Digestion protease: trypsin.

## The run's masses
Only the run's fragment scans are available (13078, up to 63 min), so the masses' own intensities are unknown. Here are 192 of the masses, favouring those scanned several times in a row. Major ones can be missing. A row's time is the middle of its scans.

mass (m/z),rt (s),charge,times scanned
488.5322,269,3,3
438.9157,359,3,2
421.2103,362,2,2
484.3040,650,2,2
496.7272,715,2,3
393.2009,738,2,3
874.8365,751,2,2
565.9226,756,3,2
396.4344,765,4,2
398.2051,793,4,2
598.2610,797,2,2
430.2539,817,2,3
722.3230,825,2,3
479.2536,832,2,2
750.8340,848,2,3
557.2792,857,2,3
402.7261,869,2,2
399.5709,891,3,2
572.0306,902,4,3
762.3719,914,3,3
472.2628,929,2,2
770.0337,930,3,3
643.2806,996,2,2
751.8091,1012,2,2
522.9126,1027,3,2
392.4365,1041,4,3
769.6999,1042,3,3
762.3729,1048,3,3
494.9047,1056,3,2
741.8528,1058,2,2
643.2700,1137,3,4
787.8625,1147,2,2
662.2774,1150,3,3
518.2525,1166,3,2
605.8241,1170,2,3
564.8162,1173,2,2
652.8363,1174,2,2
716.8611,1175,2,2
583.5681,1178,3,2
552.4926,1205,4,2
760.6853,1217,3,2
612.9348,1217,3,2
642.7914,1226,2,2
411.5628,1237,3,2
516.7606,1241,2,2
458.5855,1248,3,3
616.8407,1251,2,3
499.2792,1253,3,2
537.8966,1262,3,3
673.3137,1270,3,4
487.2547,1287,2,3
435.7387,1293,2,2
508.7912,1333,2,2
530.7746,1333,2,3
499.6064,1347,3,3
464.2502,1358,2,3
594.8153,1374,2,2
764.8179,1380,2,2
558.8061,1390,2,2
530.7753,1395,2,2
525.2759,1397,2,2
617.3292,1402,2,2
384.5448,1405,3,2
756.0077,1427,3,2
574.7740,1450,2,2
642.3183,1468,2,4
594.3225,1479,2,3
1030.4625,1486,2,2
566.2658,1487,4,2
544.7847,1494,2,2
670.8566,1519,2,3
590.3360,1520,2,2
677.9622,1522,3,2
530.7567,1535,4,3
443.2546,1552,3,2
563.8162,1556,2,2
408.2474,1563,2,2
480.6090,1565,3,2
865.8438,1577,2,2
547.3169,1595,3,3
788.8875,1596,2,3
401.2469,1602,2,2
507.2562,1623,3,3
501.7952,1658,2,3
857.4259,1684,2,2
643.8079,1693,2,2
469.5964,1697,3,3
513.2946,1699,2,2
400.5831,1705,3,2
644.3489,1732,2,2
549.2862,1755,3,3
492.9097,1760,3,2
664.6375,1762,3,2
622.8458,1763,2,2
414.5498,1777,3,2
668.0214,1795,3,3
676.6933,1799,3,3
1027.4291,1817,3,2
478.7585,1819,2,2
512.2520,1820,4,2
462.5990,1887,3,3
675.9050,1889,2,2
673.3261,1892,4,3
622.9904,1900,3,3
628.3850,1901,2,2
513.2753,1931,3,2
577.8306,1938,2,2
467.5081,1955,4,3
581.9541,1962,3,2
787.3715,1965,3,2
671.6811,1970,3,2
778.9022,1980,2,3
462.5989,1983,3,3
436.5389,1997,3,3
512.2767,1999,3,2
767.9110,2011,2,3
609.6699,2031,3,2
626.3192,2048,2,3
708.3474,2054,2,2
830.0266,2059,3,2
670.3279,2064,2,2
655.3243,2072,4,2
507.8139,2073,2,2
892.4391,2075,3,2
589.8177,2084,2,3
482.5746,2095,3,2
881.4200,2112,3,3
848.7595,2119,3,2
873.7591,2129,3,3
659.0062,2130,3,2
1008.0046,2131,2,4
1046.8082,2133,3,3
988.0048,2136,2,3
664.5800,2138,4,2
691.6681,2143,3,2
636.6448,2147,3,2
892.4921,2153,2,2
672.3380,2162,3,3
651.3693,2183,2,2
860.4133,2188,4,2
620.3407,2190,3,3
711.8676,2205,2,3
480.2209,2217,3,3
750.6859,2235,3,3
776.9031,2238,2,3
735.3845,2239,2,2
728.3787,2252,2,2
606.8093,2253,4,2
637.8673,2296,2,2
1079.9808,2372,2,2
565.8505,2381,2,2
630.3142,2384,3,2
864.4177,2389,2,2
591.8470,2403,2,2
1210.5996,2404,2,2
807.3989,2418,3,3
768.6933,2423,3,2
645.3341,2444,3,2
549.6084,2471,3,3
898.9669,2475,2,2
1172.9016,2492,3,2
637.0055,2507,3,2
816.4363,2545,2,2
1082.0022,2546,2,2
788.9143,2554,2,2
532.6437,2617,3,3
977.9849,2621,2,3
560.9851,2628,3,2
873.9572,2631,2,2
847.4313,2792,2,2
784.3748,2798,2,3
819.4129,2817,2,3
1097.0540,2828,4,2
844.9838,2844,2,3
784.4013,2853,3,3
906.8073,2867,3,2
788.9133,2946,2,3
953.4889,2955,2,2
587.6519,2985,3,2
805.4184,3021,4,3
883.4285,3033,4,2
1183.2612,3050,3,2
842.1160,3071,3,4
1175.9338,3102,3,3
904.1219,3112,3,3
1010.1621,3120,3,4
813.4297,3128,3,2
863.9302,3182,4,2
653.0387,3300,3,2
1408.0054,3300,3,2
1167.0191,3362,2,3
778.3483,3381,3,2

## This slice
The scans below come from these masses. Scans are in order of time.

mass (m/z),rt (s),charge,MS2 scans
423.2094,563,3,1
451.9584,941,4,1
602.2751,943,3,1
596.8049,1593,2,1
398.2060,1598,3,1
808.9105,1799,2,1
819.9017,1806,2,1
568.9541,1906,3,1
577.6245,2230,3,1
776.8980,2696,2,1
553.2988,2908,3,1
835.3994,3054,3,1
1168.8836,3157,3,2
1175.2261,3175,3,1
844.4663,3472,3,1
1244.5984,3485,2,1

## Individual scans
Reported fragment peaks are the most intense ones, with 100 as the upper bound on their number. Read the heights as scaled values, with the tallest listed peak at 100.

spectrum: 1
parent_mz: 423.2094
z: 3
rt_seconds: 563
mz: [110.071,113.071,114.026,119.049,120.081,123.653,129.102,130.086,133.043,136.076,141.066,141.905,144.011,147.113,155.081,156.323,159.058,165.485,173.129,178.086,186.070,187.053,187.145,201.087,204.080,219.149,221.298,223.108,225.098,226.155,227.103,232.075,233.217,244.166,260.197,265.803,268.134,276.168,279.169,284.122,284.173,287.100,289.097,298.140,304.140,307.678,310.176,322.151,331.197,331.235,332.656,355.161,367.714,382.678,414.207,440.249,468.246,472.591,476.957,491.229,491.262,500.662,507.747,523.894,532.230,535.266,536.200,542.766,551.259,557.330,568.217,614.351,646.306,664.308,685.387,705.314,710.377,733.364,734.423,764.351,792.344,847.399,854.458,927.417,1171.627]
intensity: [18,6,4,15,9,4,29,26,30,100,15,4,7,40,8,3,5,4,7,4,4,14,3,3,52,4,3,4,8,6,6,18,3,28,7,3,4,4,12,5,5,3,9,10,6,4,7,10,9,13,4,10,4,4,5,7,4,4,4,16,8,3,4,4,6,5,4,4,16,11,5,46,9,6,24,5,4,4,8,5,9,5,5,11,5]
Suggested sequence: PSHVNELC[Carbamidomethyl]SPK - 99%
Interpreted peaks: y1 +K at 147.113; y2 +P at 244.166; y3 +S at 331.197; y4 +C[Carbamidomethyl] at 491.229; y6 +EL at 733.364; y7 +N at 847.399; b3 +PSH at 322.151; b5 +VN at 535.266; b5++ at 268.134; b6 +E at 664.308; b6++ at 332.656; y1-H2O at 129.102; y1-NH3 at 130.086; y2-H2O at 226.155; b3-H2O at 304.140; imm(H) at 110.071; imm(C(cam)) at 133.043

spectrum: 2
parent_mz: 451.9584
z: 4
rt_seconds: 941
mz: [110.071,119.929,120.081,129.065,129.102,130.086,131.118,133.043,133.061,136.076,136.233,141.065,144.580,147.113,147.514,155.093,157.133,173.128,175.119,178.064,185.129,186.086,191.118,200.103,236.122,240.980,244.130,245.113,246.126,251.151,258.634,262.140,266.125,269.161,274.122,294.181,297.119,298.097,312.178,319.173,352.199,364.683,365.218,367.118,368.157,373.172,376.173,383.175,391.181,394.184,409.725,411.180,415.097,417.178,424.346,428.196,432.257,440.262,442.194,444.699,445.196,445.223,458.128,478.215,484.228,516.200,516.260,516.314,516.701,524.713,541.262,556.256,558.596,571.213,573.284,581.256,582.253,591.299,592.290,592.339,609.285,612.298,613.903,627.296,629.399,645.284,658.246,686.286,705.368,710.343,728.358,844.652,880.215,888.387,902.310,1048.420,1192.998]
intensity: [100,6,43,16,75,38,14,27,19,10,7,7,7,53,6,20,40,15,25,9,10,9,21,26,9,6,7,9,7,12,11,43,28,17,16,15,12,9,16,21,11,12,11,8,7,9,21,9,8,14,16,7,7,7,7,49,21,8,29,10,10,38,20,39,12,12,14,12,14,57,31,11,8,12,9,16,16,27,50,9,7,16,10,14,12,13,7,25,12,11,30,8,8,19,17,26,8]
Suggested sequence: KMANAGAIC[Carbamidomethyl]C[Carbamidomethyl]HLSEDK - 99%
Interpreted peaks: y1 +K at 147.113; y2 +D at 262.140; y3 +E at 391.181; y4 +S at 478.215; y5 +L at 591.299; y6 +H at 728.358; y6++ at 364.683; y7 +C[Carbamidomethyl] at 888.387; y7++ at 444.699; y8 +C[Carbamidomethyl] at 1048.420; y8++ at 524.713; y9++ +I at 581.256; y11++ +GA at 645.284; b4 at 445.223; b5 +A at 516.260; b5++ at 258.634; b6 +G at 573.284; y1-H2O at 129.102; y1-NH3 at 130.086; y2-H2O at 244.130; y2-NH3 at 245.113; y3-H2O at 373.172; y6-H2O at 710.343; y8-NH3++ at 516.200; b4-NH3 at 428.196; b6-NH3 at 556.256; b7-NH3 at 627.296; int(AGA) at 200.103; int(C[Carbamidomethyl]HL) at 411.180; int(LSED) at 445.196; int(C[Carbamidomethyl]C[Carbamidomethyl]H) at 458.128; int(IC[Carbamidomethyl]C[Carbamidomethyl]H) at 571.213; imm(H) at 110.071; imm(C(cam)) at 133.043; y8-NH3++ iso1 at 516.701

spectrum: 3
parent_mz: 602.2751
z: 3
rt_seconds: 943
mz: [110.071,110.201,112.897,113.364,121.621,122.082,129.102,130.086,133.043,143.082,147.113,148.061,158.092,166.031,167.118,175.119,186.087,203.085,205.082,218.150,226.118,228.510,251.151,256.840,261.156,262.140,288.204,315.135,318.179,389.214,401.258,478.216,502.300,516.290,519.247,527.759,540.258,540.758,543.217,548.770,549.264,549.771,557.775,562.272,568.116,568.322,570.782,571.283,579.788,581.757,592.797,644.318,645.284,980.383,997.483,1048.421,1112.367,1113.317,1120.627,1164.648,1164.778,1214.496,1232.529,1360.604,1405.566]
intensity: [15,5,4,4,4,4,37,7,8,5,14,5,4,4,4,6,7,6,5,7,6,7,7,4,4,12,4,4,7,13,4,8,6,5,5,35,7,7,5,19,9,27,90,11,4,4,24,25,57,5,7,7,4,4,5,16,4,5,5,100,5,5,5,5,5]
The same neutral mass as scan 2, at another charge and at about the same time. Shared peaks include that scan's y1, y2, y4, y8 and y11++.
Suggested sequence: KMANAGAIC[Carbamidomethyl]C[Carbamidomethyl]HLSEDK - 90%
Interpreted peaks: y1 +K at 147.113; y2 +D at 262.140; y4 +SE at 478.216; y8 at 1048.421; y10 +AI at 1232.529; y11++ +G at 645.284; y12 +A at 1360.604; b7 at 644.318; y1-H2O at 129.102; y1-NH3 at 130.086; imm(H) at 110.071; imm(C(cam)) at 133.043

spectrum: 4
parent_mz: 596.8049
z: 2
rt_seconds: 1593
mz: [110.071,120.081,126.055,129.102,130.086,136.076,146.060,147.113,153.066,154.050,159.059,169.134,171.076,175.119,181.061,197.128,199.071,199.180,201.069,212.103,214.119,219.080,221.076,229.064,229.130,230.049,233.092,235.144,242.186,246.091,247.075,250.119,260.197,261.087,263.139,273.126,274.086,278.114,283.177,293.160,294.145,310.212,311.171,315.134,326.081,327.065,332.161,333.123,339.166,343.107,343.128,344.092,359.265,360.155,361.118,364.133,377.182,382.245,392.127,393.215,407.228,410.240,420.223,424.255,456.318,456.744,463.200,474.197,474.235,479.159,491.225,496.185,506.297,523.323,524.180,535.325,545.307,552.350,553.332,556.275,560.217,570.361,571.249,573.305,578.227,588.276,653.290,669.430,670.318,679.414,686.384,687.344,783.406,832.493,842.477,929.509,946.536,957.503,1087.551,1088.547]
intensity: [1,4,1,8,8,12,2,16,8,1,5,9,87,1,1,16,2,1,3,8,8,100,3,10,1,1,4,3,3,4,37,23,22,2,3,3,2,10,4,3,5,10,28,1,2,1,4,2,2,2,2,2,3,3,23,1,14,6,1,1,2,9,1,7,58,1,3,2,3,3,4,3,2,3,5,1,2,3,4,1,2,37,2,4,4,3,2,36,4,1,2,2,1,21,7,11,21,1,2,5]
Suggested sequence: DMNYVNPVIK - 99%
Interpreted peaks: y1 +K at 147.113; y2 +I at 260.197; y3 +V at 359.265; y4 +P at 456.318; y5 +N at 570.361; y6 +V at 669.430; y7 +Y at 832.493; y8 +N at 946.536; b2 +DM at 247.075; b3 +N at 361.118; b4 +Y at 524.180; y1-H2O at 129.102; y1-NH3 at 130.086; y2-H2O at 242.186; y5-NH3 at 553.332; y8-NH3 at 929.509; b2-H2O at 229.064; b3-H2O at 343.107; b3-NH3 at 344.092; a2 at 219.080; a3 at 333.123; a4 at 496.185; int(PV-CO) at 169.134; int(PV) at 197.128; int(NP) at 212.103; int(VN) at 214.119; int(YV-CO) at 235.144; int(MN) at 246.091; int(NY-CO) at 250.119; int(YV) at 263.139; int(NY) at 278.114; int(PVI) at 310.212; int(VNP) at 311.171; int(NYV) at 377.182; int(VNPV) at 410.240; int(NPVI) at 424.255; int(YVNP) at 474.235; int(NYVN) at 491.225; imm(Y) at 136.076

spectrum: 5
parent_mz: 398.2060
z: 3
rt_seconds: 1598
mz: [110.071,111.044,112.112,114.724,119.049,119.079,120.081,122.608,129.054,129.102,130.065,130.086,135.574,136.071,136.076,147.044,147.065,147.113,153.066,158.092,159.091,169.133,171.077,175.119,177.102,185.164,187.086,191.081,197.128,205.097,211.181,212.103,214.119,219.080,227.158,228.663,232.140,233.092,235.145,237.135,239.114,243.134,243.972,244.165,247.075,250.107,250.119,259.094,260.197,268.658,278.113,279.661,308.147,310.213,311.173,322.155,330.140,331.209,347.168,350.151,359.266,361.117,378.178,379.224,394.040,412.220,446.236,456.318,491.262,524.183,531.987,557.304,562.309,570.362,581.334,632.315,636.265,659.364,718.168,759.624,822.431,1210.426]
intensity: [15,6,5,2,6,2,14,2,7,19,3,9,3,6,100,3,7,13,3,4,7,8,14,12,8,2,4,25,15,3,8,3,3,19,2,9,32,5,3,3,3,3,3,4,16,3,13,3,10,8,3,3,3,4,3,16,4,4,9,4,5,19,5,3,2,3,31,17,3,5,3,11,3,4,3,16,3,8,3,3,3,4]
Same neutral mass as scan 4, in a different charge state and at about the same time. Recurring here: that scan's b2, b3, b4, y1, y2, y3, y4 and y5.
Suggested sequence: DMNYVNPVIK - 99%
Interpreted peaks: y1 +K at 147.113; y2 +I at 260.197; y3 +V at 359.266; y4 +P at 456.318; y4++ at 228.663; y5 +N at 570.362; b2 +DM at 247.075; b3 +N at 361.117; b4 +Y at 524.183; y1-H2O at 129.102; y1-NH3 at 130.086; a2 at 219.080; int(PVI) at 310.213; int(VNP) at 311.173; imm(Y) at 136.076

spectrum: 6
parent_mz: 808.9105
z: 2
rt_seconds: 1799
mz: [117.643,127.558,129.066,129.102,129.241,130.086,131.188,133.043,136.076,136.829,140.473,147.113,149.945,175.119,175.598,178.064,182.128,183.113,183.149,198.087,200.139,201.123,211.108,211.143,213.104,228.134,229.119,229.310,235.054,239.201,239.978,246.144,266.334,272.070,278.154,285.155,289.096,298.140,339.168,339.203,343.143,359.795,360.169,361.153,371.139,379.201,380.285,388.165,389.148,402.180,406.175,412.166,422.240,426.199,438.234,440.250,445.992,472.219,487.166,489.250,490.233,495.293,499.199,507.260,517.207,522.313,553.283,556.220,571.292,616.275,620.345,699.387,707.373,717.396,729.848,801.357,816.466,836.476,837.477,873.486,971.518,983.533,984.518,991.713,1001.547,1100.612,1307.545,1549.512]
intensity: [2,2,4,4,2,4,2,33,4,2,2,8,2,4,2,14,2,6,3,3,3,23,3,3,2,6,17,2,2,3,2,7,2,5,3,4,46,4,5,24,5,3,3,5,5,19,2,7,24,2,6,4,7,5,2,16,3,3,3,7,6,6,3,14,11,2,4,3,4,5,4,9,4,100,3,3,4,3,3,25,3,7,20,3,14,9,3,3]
Suggested sequence: DLC[Carbamidomethyl]QVQGVPLQTMK - 99%
Interpreted peaks: y1 +K at 147.113; y2 +M at 278.154; y3 +T at 379.201; y4 +Q at 507.260; y5 +L at 620.345; y6 +P at 717.396; y7 +V at 816.466; y8 +G at 873.486; y9 +Q at 1001.547; y10 +V at 1100.612; b2 +DL at 229.119; b3 +C[Carbamidomethyl] at 389.148; b4 +Q at 517.207; b5 +V at 616.275; b7 +QG at 801.357; y1-H2O at 129.102; y1-NH3 at 130.086; y4-H2O at 489.250; y4-NH3 at 490.233; y6-H2O at 699.387; y9-H2O at 983.533; y9-NH3 at 984.518; b2-H2O at 211.108; b3-H2O at 371.139; b4-H2O at 499.199; a2 at 201.123; a3 at 361.153; int(PL-CO) at 183.149; int(QV-CO) at 200.139; int(PL) at 211.143; int(QV) at 228.134; int(VQG) at 285.155; int(C[Carbamidomethyl]Q) at 289.096; int(PLQ) at 339.203; int(C[Carbamidomethyl]QV) at 388.165; int(LC[Carbamidomethyl]Q) at 402.180; int(PLQT) at 440.250; int(PLQTM) at 571.292; imm(C(cam)) at 133.043

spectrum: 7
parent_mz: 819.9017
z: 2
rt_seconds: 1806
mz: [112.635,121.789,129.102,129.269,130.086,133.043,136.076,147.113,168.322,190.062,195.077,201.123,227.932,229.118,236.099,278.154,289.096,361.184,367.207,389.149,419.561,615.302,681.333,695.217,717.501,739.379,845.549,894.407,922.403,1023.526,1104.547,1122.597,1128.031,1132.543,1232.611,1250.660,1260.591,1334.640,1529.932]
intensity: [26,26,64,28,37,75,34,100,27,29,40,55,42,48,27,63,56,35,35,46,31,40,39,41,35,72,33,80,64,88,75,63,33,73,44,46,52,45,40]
Suggested sequence: unknown

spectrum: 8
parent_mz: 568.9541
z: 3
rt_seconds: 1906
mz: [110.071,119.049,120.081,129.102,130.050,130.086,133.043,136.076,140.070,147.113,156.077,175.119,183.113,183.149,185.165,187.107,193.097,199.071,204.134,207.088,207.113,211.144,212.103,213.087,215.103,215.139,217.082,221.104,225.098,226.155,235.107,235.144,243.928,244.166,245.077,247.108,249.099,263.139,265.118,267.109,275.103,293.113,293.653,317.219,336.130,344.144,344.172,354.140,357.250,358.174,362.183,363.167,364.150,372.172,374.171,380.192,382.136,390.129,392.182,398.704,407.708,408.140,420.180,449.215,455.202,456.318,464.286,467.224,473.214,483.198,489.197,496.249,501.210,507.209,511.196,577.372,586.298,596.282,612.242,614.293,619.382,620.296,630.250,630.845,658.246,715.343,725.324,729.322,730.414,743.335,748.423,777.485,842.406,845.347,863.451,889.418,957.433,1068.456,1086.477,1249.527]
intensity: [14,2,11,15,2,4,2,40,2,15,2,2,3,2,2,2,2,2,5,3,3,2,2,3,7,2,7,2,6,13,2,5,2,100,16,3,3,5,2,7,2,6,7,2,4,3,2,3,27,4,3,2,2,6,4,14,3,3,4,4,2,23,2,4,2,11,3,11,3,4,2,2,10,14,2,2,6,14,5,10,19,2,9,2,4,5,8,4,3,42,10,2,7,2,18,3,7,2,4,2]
Suggested sequence: IEHSFEVDEYVLPK - 99%
Interpreted peaks: y1 +K at 147.113; y2 +P at 244.166; y3 +L at 357.250; y4 +V at 456.318; y5 +Y at 619.382; y6 +E at 748.423; y7 +D at 863.451; b3 +IEH at 380.192; b4 +S at 467.224; b5 +F at 614.293; b6 +E at 743.335; b6++ at 372.172; b7 +V at 842.406; b8 +D at 957.433; b9 +E at 1086.477; b10 +Y at 1249.527; y1-H2O at 129.102; y1-NH3 at 130.086; y2-H2O at 226.155; y6-H2O at 730.414; b3-H2O at 362.183; b4-H2O at 449.215; b5-H2O at 596.282; b6-H2O at 725.324; b6-H2O++ at 363.167; b9-H2O at 1068.456; a2 at 215.139; a5 at 586.298; a6 at 715.343; int(LP-CO) at 183.149; int(VD-CO) at 187.107; int(HS-H2O) at 207.088; int(SF-CO) at 207.113; int(LP) at 211.144; int(VD) at 215.103; int(DE-CO) at 217.082; int(HS) at 225.098; int(SF) at 235.107; int(YV-CO) at 235.144; int(DE) at 245.077; int(EH-H2O) at 249.099; int(YV) at 263.139; int(EY-CO) at 265.118; int(EH) at 267.109; int(EY-H2O) at 275.103; int(EY) at 293.113; int(EHS-H2O) at 336.130; int(EVD) at 344.144; int(EHS) at 354.140; int(SFE) at 364.150; int(EYV-H2O) at 374.171; int(DEY-H2O) at 390.129; int(EYV) at 392.182; int(DEY) at 408.140; int(EHSF) at 501.210; int(VDEY) at 507.209; imm(H) at 110.071; imm(F) at 120.081; imm(Y) at 136.076
Likely interfering peptide: ETQSIIFLGK (2+), giving y2 at 204.134; y3 at 317.219; y4 at 464.286; y5 at 577.372; y7 at 777.485

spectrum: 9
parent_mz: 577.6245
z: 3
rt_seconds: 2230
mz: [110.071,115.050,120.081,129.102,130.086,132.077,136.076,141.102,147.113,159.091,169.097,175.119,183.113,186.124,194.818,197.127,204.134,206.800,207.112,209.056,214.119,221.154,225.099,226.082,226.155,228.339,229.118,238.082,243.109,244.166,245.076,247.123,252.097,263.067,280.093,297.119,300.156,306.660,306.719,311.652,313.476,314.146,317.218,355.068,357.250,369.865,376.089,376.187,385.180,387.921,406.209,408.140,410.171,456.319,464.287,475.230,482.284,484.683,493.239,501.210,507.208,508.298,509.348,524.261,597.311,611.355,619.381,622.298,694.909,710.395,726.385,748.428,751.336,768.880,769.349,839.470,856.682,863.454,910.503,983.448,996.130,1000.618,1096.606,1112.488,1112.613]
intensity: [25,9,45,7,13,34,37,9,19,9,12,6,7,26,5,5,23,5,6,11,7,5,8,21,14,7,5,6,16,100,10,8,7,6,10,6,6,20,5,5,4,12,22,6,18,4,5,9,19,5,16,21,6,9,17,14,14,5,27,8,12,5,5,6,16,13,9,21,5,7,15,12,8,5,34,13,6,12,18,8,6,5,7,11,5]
Compared with scan 8, this peptide measures about 26.01 Da heavier. Recurring here: that scan's y1, y2, y3, y4, y5, y6 and y7. Shifted by that mass, divided by the ion's charge: scan 8's b3 to 406.209, b4 to 493.239, b6 to 769.349, b6++ to 385.180, b8 to 983.448.
Suggested sequence: [Delta:H(2)C(2)]-IEHSFEVDEYVLPK - 85% or none of these - 15%
Interpreted peaks: y1 +K at 147.113; y2 +P at 244.166; y3 +L at 357.250; y4 +V at 456.319; y5 +Y at 619.381; y6 +E at 748.428; y7 +D at 863.454; b3 +[Delta:H(2)C(2)]-IEH at 406.209; b4 +S at 493.239; b4++ at 247.123; b6 +FE at 769.349; b6++ at 385.180; b8 +VD at 983.448; b9 +E at 1112.488; y1-H2O at 129.102; y1-NH3 at 130.086; y2-H2O at 226.155; b4-H2O at 475.230; b5-H2O at 622.298; b5-H2O++ at 311.652; b6-H2O at 751.336; int(HS) at 225.099; int(EV) at 229.118; int(DE) at 245.076; int(FEV) at 376.187; int(DEY) at 408.140; int(EHSF) at 501.210; int(VDEY) at 507.208; imm(H) at 110.071; imm(F) at 120.081; imm(Y) at 136.076

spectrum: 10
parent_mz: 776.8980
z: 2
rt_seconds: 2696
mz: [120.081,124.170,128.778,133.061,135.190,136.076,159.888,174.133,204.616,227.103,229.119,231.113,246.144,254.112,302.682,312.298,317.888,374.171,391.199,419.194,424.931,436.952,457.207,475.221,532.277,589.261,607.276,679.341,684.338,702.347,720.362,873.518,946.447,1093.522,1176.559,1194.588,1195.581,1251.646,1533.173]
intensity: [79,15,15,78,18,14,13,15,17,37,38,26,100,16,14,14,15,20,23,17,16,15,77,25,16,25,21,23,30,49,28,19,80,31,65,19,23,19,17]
Suggested sequence: IPSSFSTPEFTILN - 99%
Interpreted peaks: y1 +N at 133.061; y2 +L at 246.144; b5 at 532.277; b7 +ST at 720.362; b9 +PE at 946.447; b10 +F at 1093.522; b11 +T at 1194.588; y2-NH3 at 229.119; b7-H2O at 702.347; b11-H2O at 1176.559; int(PE) at 227.103; int(PEF) at 374.171; int(PSSF) at 419.194; int(TPEF) at 475.221; int(PSSFST) at 607.276; imm(F) at 120.081; b11 iso1 at 1195.581

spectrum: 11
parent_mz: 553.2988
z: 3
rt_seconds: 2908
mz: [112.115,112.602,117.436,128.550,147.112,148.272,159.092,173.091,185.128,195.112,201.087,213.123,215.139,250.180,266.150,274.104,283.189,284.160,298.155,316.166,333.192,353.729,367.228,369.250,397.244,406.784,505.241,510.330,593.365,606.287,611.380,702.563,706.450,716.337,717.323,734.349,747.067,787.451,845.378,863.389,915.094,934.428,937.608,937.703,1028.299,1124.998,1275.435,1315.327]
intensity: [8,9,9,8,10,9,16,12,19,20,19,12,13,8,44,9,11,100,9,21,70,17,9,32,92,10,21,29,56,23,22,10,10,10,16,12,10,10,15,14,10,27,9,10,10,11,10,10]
Suggested sequence: [Delta:H(2)C(2)]-VSALLTLAEQTGDWK - 90%
Interpreted peaks: y1 +K at 147.112; y2 +W at 333.192; y4 +GD at 505.241; y5 +T at 606.287; y6 +Q at 734.349; y7 +E at 863.389; y8 +A at 934.428; b2 +[Delta:H(2)C(2)]-VS at 213.123; b3 +A at 284.160; b4 +L at 397.244; b5 +L at 510.330; b6 +T at 611.380; y2-NH3 at 316.166; y6-H2O at 716.337; y6-NH3 at 717.323; y7-H2O at 845.378; b2-H2O at 195.112; b3-H2O at 266.150; b6-H2O at 593.365; b7-H2O at 706.450; a2 at 185.128; a4 at 369.250; int(AE-CO) at 173.091; int(AE) at 201.087; int(LT) at 215.139; int(TGD) at 274.104; imm(W) at 159.092

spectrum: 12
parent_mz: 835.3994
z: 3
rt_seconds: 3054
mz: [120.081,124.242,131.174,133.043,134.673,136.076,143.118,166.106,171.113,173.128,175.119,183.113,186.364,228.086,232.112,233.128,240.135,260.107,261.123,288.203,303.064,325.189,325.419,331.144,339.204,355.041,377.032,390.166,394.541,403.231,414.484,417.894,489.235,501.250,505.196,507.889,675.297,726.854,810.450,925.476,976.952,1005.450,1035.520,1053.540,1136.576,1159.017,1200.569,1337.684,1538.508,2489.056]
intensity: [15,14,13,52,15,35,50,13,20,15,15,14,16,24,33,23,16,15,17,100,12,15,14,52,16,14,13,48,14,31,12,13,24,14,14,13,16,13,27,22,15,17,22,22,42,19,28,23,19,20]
Suggested sequence: GIC[Carbamidomethyl]VADPYEVTVM[Oxidation]QDFFIDLR - 99%
Interpreted peaks: y1 +R at 175.119; y2 +L at 288.203; y3 +D at 403.231; y6 +FFI at 810.450; y7 +D at 925.476; y8 +Q at 1053.540; y9 +M[Oxidation] at 1200.569; b2 +GI at 171.113; b3 +C[Carbamidomethyl] at 331.144; b5 +VA at 501.250; y8-H2O at 1035.520; y9-CH4SO at 1136.576; y19-NH3++ at 1159.017; a2 at 143.118; int(C[Carbamidomethyl]V-CO) at 232.112; int(PY-CO) at 233.128; int(C[Carbamidomethyl]V) at 260.107; int(PY) at 261.123; int(PYE) at 390.166; int(PYEV) at 489.235; int(DPYE) at 505.196; imm(F) at 120.081; imm(C(cam)) at 133.043; imm(Y) at 136.076

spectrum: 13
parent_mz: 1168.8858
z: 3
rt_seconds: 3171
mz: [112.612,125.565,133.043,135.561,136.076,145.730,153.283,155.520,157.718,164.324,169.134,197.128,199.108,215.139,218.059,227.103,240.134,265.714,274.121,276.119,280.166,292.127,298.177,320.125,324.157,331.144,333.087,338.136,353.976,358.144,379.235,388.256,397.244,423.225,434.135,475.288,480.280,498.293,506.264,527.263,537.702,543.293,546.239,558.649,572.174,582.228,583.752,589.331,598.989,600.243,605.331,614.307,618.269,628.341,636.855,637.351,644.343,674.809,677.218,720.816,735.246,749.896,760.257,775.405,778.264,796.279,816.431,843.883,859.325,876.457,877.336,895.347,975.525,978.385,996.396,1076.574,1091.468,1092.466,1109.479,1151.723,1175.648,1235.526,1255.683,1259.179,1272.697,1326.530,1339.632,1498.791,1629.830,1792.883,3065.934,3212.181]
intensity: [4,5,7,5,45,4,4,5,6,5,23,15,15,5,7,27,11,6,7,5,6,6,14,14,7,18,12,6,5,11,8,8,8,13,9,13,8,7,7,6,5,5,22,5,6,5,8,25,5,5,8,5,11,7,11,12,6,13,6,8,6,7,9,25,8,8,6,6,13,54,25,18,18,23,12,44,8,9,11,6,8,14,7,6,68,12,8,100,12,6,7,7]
Suggested sequence: C[Carbamidomethyl]GDTSSSTVTLGC[Carbamidomethyl]LVSSYMPEPVTVTWNSGALK - 99%
Interpreted peaks: y4 at 388.256; y5 +S at 475.288; y6 +N at 589.331; y7 +W at 775.405; y8 +T at 876.457; y9 +V at 975.525; y10 +T at 1076.574; y11 +V at 1175.648; y12 +P at 1272.697; y12++ at 636.855; y14 +PE at 1498.791; y14++ at 749.896; y15 +M at 1629.830; y16 +Y at 1792.883; b2 +C[Carbamidomethyl]G at 218.059; b3 +D at 333.087; b4 +T at 434.135; b8 at 796.279; b9 +V at 895.347; b10 +T at 996.396; b11 +L at 1109.479; b13 +GC[Carbamidomethyl] at 1326.530; y12-NH3++ at 628.341; b7-H2O at 677.218; b8-H2O at 778.264; b9-H2O at 877.336; b10-H2O at 978.385; b11-H2O at 1091.468; a1 at 133.043; int(PV-CO) at 169.134; int(PV) at 197.128; int(PE-CO) at 199.108; int(TL) at 215.139; int(PE) at 227.103; int(C[Carbamidomethyl]L) at 274.121; int(TSS) at 276.119; int(PVT-H2O) at 280.166; int(PVT) at 298.177; int(SSY-H2O) at 320.125; int(PEP) at 324.157; int(LGC[Carbamidomethyl]) at 331.144; int(SSY) at 338.136; int(MPE) at 358.144; int(PVTV) at 397.244; int(PEPV) at 423.225; int(PVTVT) at 498.293; imm(Y) at 136.076; y12++ iso1 at 637.351; b11-H2O iso1 at 1092.466

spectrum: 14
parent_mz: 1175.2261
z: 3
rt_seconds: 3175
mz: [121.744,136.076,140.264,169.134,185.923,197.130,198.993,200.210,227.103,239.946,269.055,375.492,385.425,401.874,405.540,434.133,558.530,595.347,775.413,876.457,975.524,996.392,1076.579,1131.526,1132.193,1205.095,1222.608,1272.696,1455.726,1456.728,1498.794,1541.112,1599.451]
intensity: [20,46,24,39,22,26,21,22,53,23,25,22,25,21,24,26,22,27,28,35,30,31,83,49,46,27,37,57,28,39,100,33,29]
Suggested sequence: C[Carbamidomethyl]GDTSSSTVTLGC[Carbamidomethyl]LVSSYM[Oxidation]PEPVTVTWNSGALK as its M+3 isotope - 90%
Interpreted peaks: y7 at 775.413; y8 +T at 876.457; y9 +V at 975.524; y10 +T at 1076.579; y12 +PV at 1272.696; y14 +PE at 1498.794; b4 at 434.133; b10 at 996.392; imm(Y) at 136.076

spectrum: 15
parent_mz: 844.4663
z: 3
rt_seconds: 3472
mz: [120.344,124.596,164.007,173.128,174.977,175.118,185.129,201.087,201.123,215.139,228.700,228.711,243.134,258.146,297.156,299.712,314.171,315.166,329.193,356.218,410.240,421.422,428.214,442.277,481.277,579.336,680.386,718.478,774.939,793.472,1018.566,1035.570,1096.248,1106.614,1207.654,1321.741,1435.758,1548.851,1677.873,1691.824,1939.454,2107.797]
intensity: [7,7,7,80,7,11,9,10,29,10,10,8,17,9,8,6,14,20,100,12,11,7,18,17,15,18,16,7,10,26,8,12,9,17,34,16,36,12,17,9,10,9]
Suggested sequence: SLGGLAELLELDLTANQLTHLPGR - 99%
Interpreted peaks: y1 +R at 175.118; y3 +PG at 329.193; y4 +L at 442.277; y5 +H at 579.336; y6 +T at 680.386; y7 +L at 793.472; y9 +NQ at 1035.570; y10 +A at 1106.614; y11 +T at 1207.654; y13 +DL at 1435.758; y14 +L at 1548.851; y14++ at 774.939; y15 +E at 1677.873; b2 +SL at 201.123; b3 +G at 258.146; b4 +G at 315.166; b4-H2O at 297.156; b5-H2O at 410.240; b6-H2O at 481.277; a2 at 173.128; int(LA) at 185.129; int(AE) at 201.087; int(LT) at 215.139; int(EL) at 243.134; int(LAE) at 314.171; int(ELL) at 356.218

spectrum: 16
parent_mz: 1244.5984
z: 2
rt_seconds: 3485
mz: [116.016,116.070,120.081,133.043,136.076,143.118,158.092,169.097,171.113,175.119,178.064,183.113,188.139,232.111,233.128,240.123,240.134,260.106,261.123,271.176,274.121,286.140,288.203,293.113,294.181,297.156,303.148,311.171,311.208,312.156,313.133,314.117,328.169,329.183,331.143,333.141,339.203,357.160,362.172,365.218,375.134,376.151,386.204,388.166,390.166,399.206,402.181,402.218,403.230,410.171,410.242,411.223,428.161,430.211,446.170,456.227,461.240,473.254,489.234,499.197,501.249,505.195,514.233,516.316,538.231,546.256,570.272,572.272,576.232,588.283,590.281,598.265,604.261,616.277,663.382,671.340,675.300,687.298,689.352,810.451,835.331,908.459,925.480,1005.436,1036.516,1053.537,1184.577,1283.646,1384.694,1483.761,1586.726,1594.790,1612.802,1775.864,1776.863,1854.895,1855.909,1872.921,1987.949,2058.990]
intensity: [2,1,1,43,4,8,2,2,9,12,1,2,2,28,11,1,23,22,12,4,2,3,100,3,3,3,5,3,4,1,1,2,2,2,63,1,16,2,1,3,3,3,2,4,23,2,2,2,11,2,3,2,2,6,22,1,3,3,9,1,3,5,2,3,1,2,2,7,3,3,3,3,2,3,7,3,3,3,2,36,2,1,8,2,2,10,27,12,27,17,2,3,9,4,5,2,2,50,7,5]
Against scan 12, the neutral mass is about 15.99 Da lighter. Shared peaks include scan 12's b3, b5, y1, y2, y3, y6, y7 and y8. Shifted by that mass: scan 12's y9 to 1184.577.
Suggested sequence: GIC[Carbamidomethyl]VADPYEVTVMQDFFIDLR - 99%
Interpreted peaks: y1 +R at 175.119; y2 +L at 288.203; y3 +D at 403.230; y4 +I at 516.316; y5 +F at 663.382; y6 +F at 810.451; y7 +D at 925.480; y8 +Q at 1053.537; y9 +M at 1184.577; y10 +V at 1283.646; y11 +T at 1384.694; y12 +V at 1483.761; y13 +E at 1612.802; y14 +Y at 1775.864; y15 +P at 1872.921; y16 +D at 1987.949; y17 +A at 2058.990; b2 +GI at 171.113; b3 +C[Carbamidomethyl] at 331.143; b4 +V at 430.211; b5 +A at 501.249; b6 +D at 616.277; b9 +PYE at 1005.436; y1-NH3 at 158.092; y2-NH3 at 271.176; y3-NH3 at 386.204; y7-NH3 at 908.459; y8-NH3 at 1036.516; y13-H2O at 1594.790; y15-H2O at 1854.895; y15-NH3 at 1855.909; b3-H2O at 313.133; b6-H2O at 598.265; a2 at 143.118; a3 at 303.148; a4 at 402.218; a5 at 473.254; a6 at 588.283; int(C[Carbamidomethyl]V-CO) at 232.111; int(PY-CO) at 233.128; int(C[Carbamidomethyl]V) at 260.106; int(PY) at 261.123; int(IC[Carbamidomethyl]) at 274.121; int(VAD) at 286.140; int(YE) at 293.113; int(MQD) at 375.134; int(DPY) at 376.151; int(PYE) at 390.166; int(DFF) at 410.171; int(C[Carbamidomethyl]VAD) at 446.170; int(PYEV) at 489.234; int(DPYE) at 505.195; int(QDFF) at 538.231; int(PYEVT) at 590.281; int(PYEVTV) at 689.352; imm(F) at 120.081; imm(C(cam)) at 133.043; imm(Y) at 136.076; y14 iso1 at 1776.863

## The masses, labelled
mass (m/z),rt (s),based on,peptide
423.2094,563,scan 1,PSHVNELC[Carbamidomethyl]SPK
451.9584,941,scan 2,KMANAGAIC[Carbamidomethyl]C[Carbamidomethyl]HLSEDK
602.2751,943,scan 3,KMANAGAIC[Carbamidomethyl]C[Carbamidomethyl]HLSEDK
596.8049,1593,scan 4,DMNYVNPVIK
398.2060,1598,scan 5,DMNYVNPVIK
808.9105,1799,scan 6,DLC[Carbamidomethyl]QVQGVPLQTMK
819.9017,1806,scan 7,unknown
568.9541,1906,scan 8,IEHSFEVDEYVLPK
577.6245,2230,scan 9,[Delta:H(2)C(2)]-IEHSFEVDEYVLPK
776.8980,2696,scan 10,IPSSFSTPEFTILN
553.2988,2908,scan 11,[Delta:H(2)C(2)]-VSALLTLAEQTGDWK
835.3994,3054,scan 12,GIC[Carbamidomethyl]VADPYEVTVM[Oxidation]QDFFIDLR
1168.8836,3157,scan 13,C[Carbamidomethyl]GDTSSSTVTLGC[Carbamidomethyl]LVSSYMPEPVTVTWNSGALK
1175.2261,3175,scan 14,C[Carbamidomethyl]GDTSSSTVTLGC[Carbamidomethyl]LVSSYM[Oxidation]PEPVTVTWNSGALK as its M+3 isotope
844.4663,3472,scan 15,SLGGLAELLELDLTANQLTHLPGR
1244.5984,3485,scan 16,GIC[Carbamidomethyl]VADPYEVTVMQDFFIDLR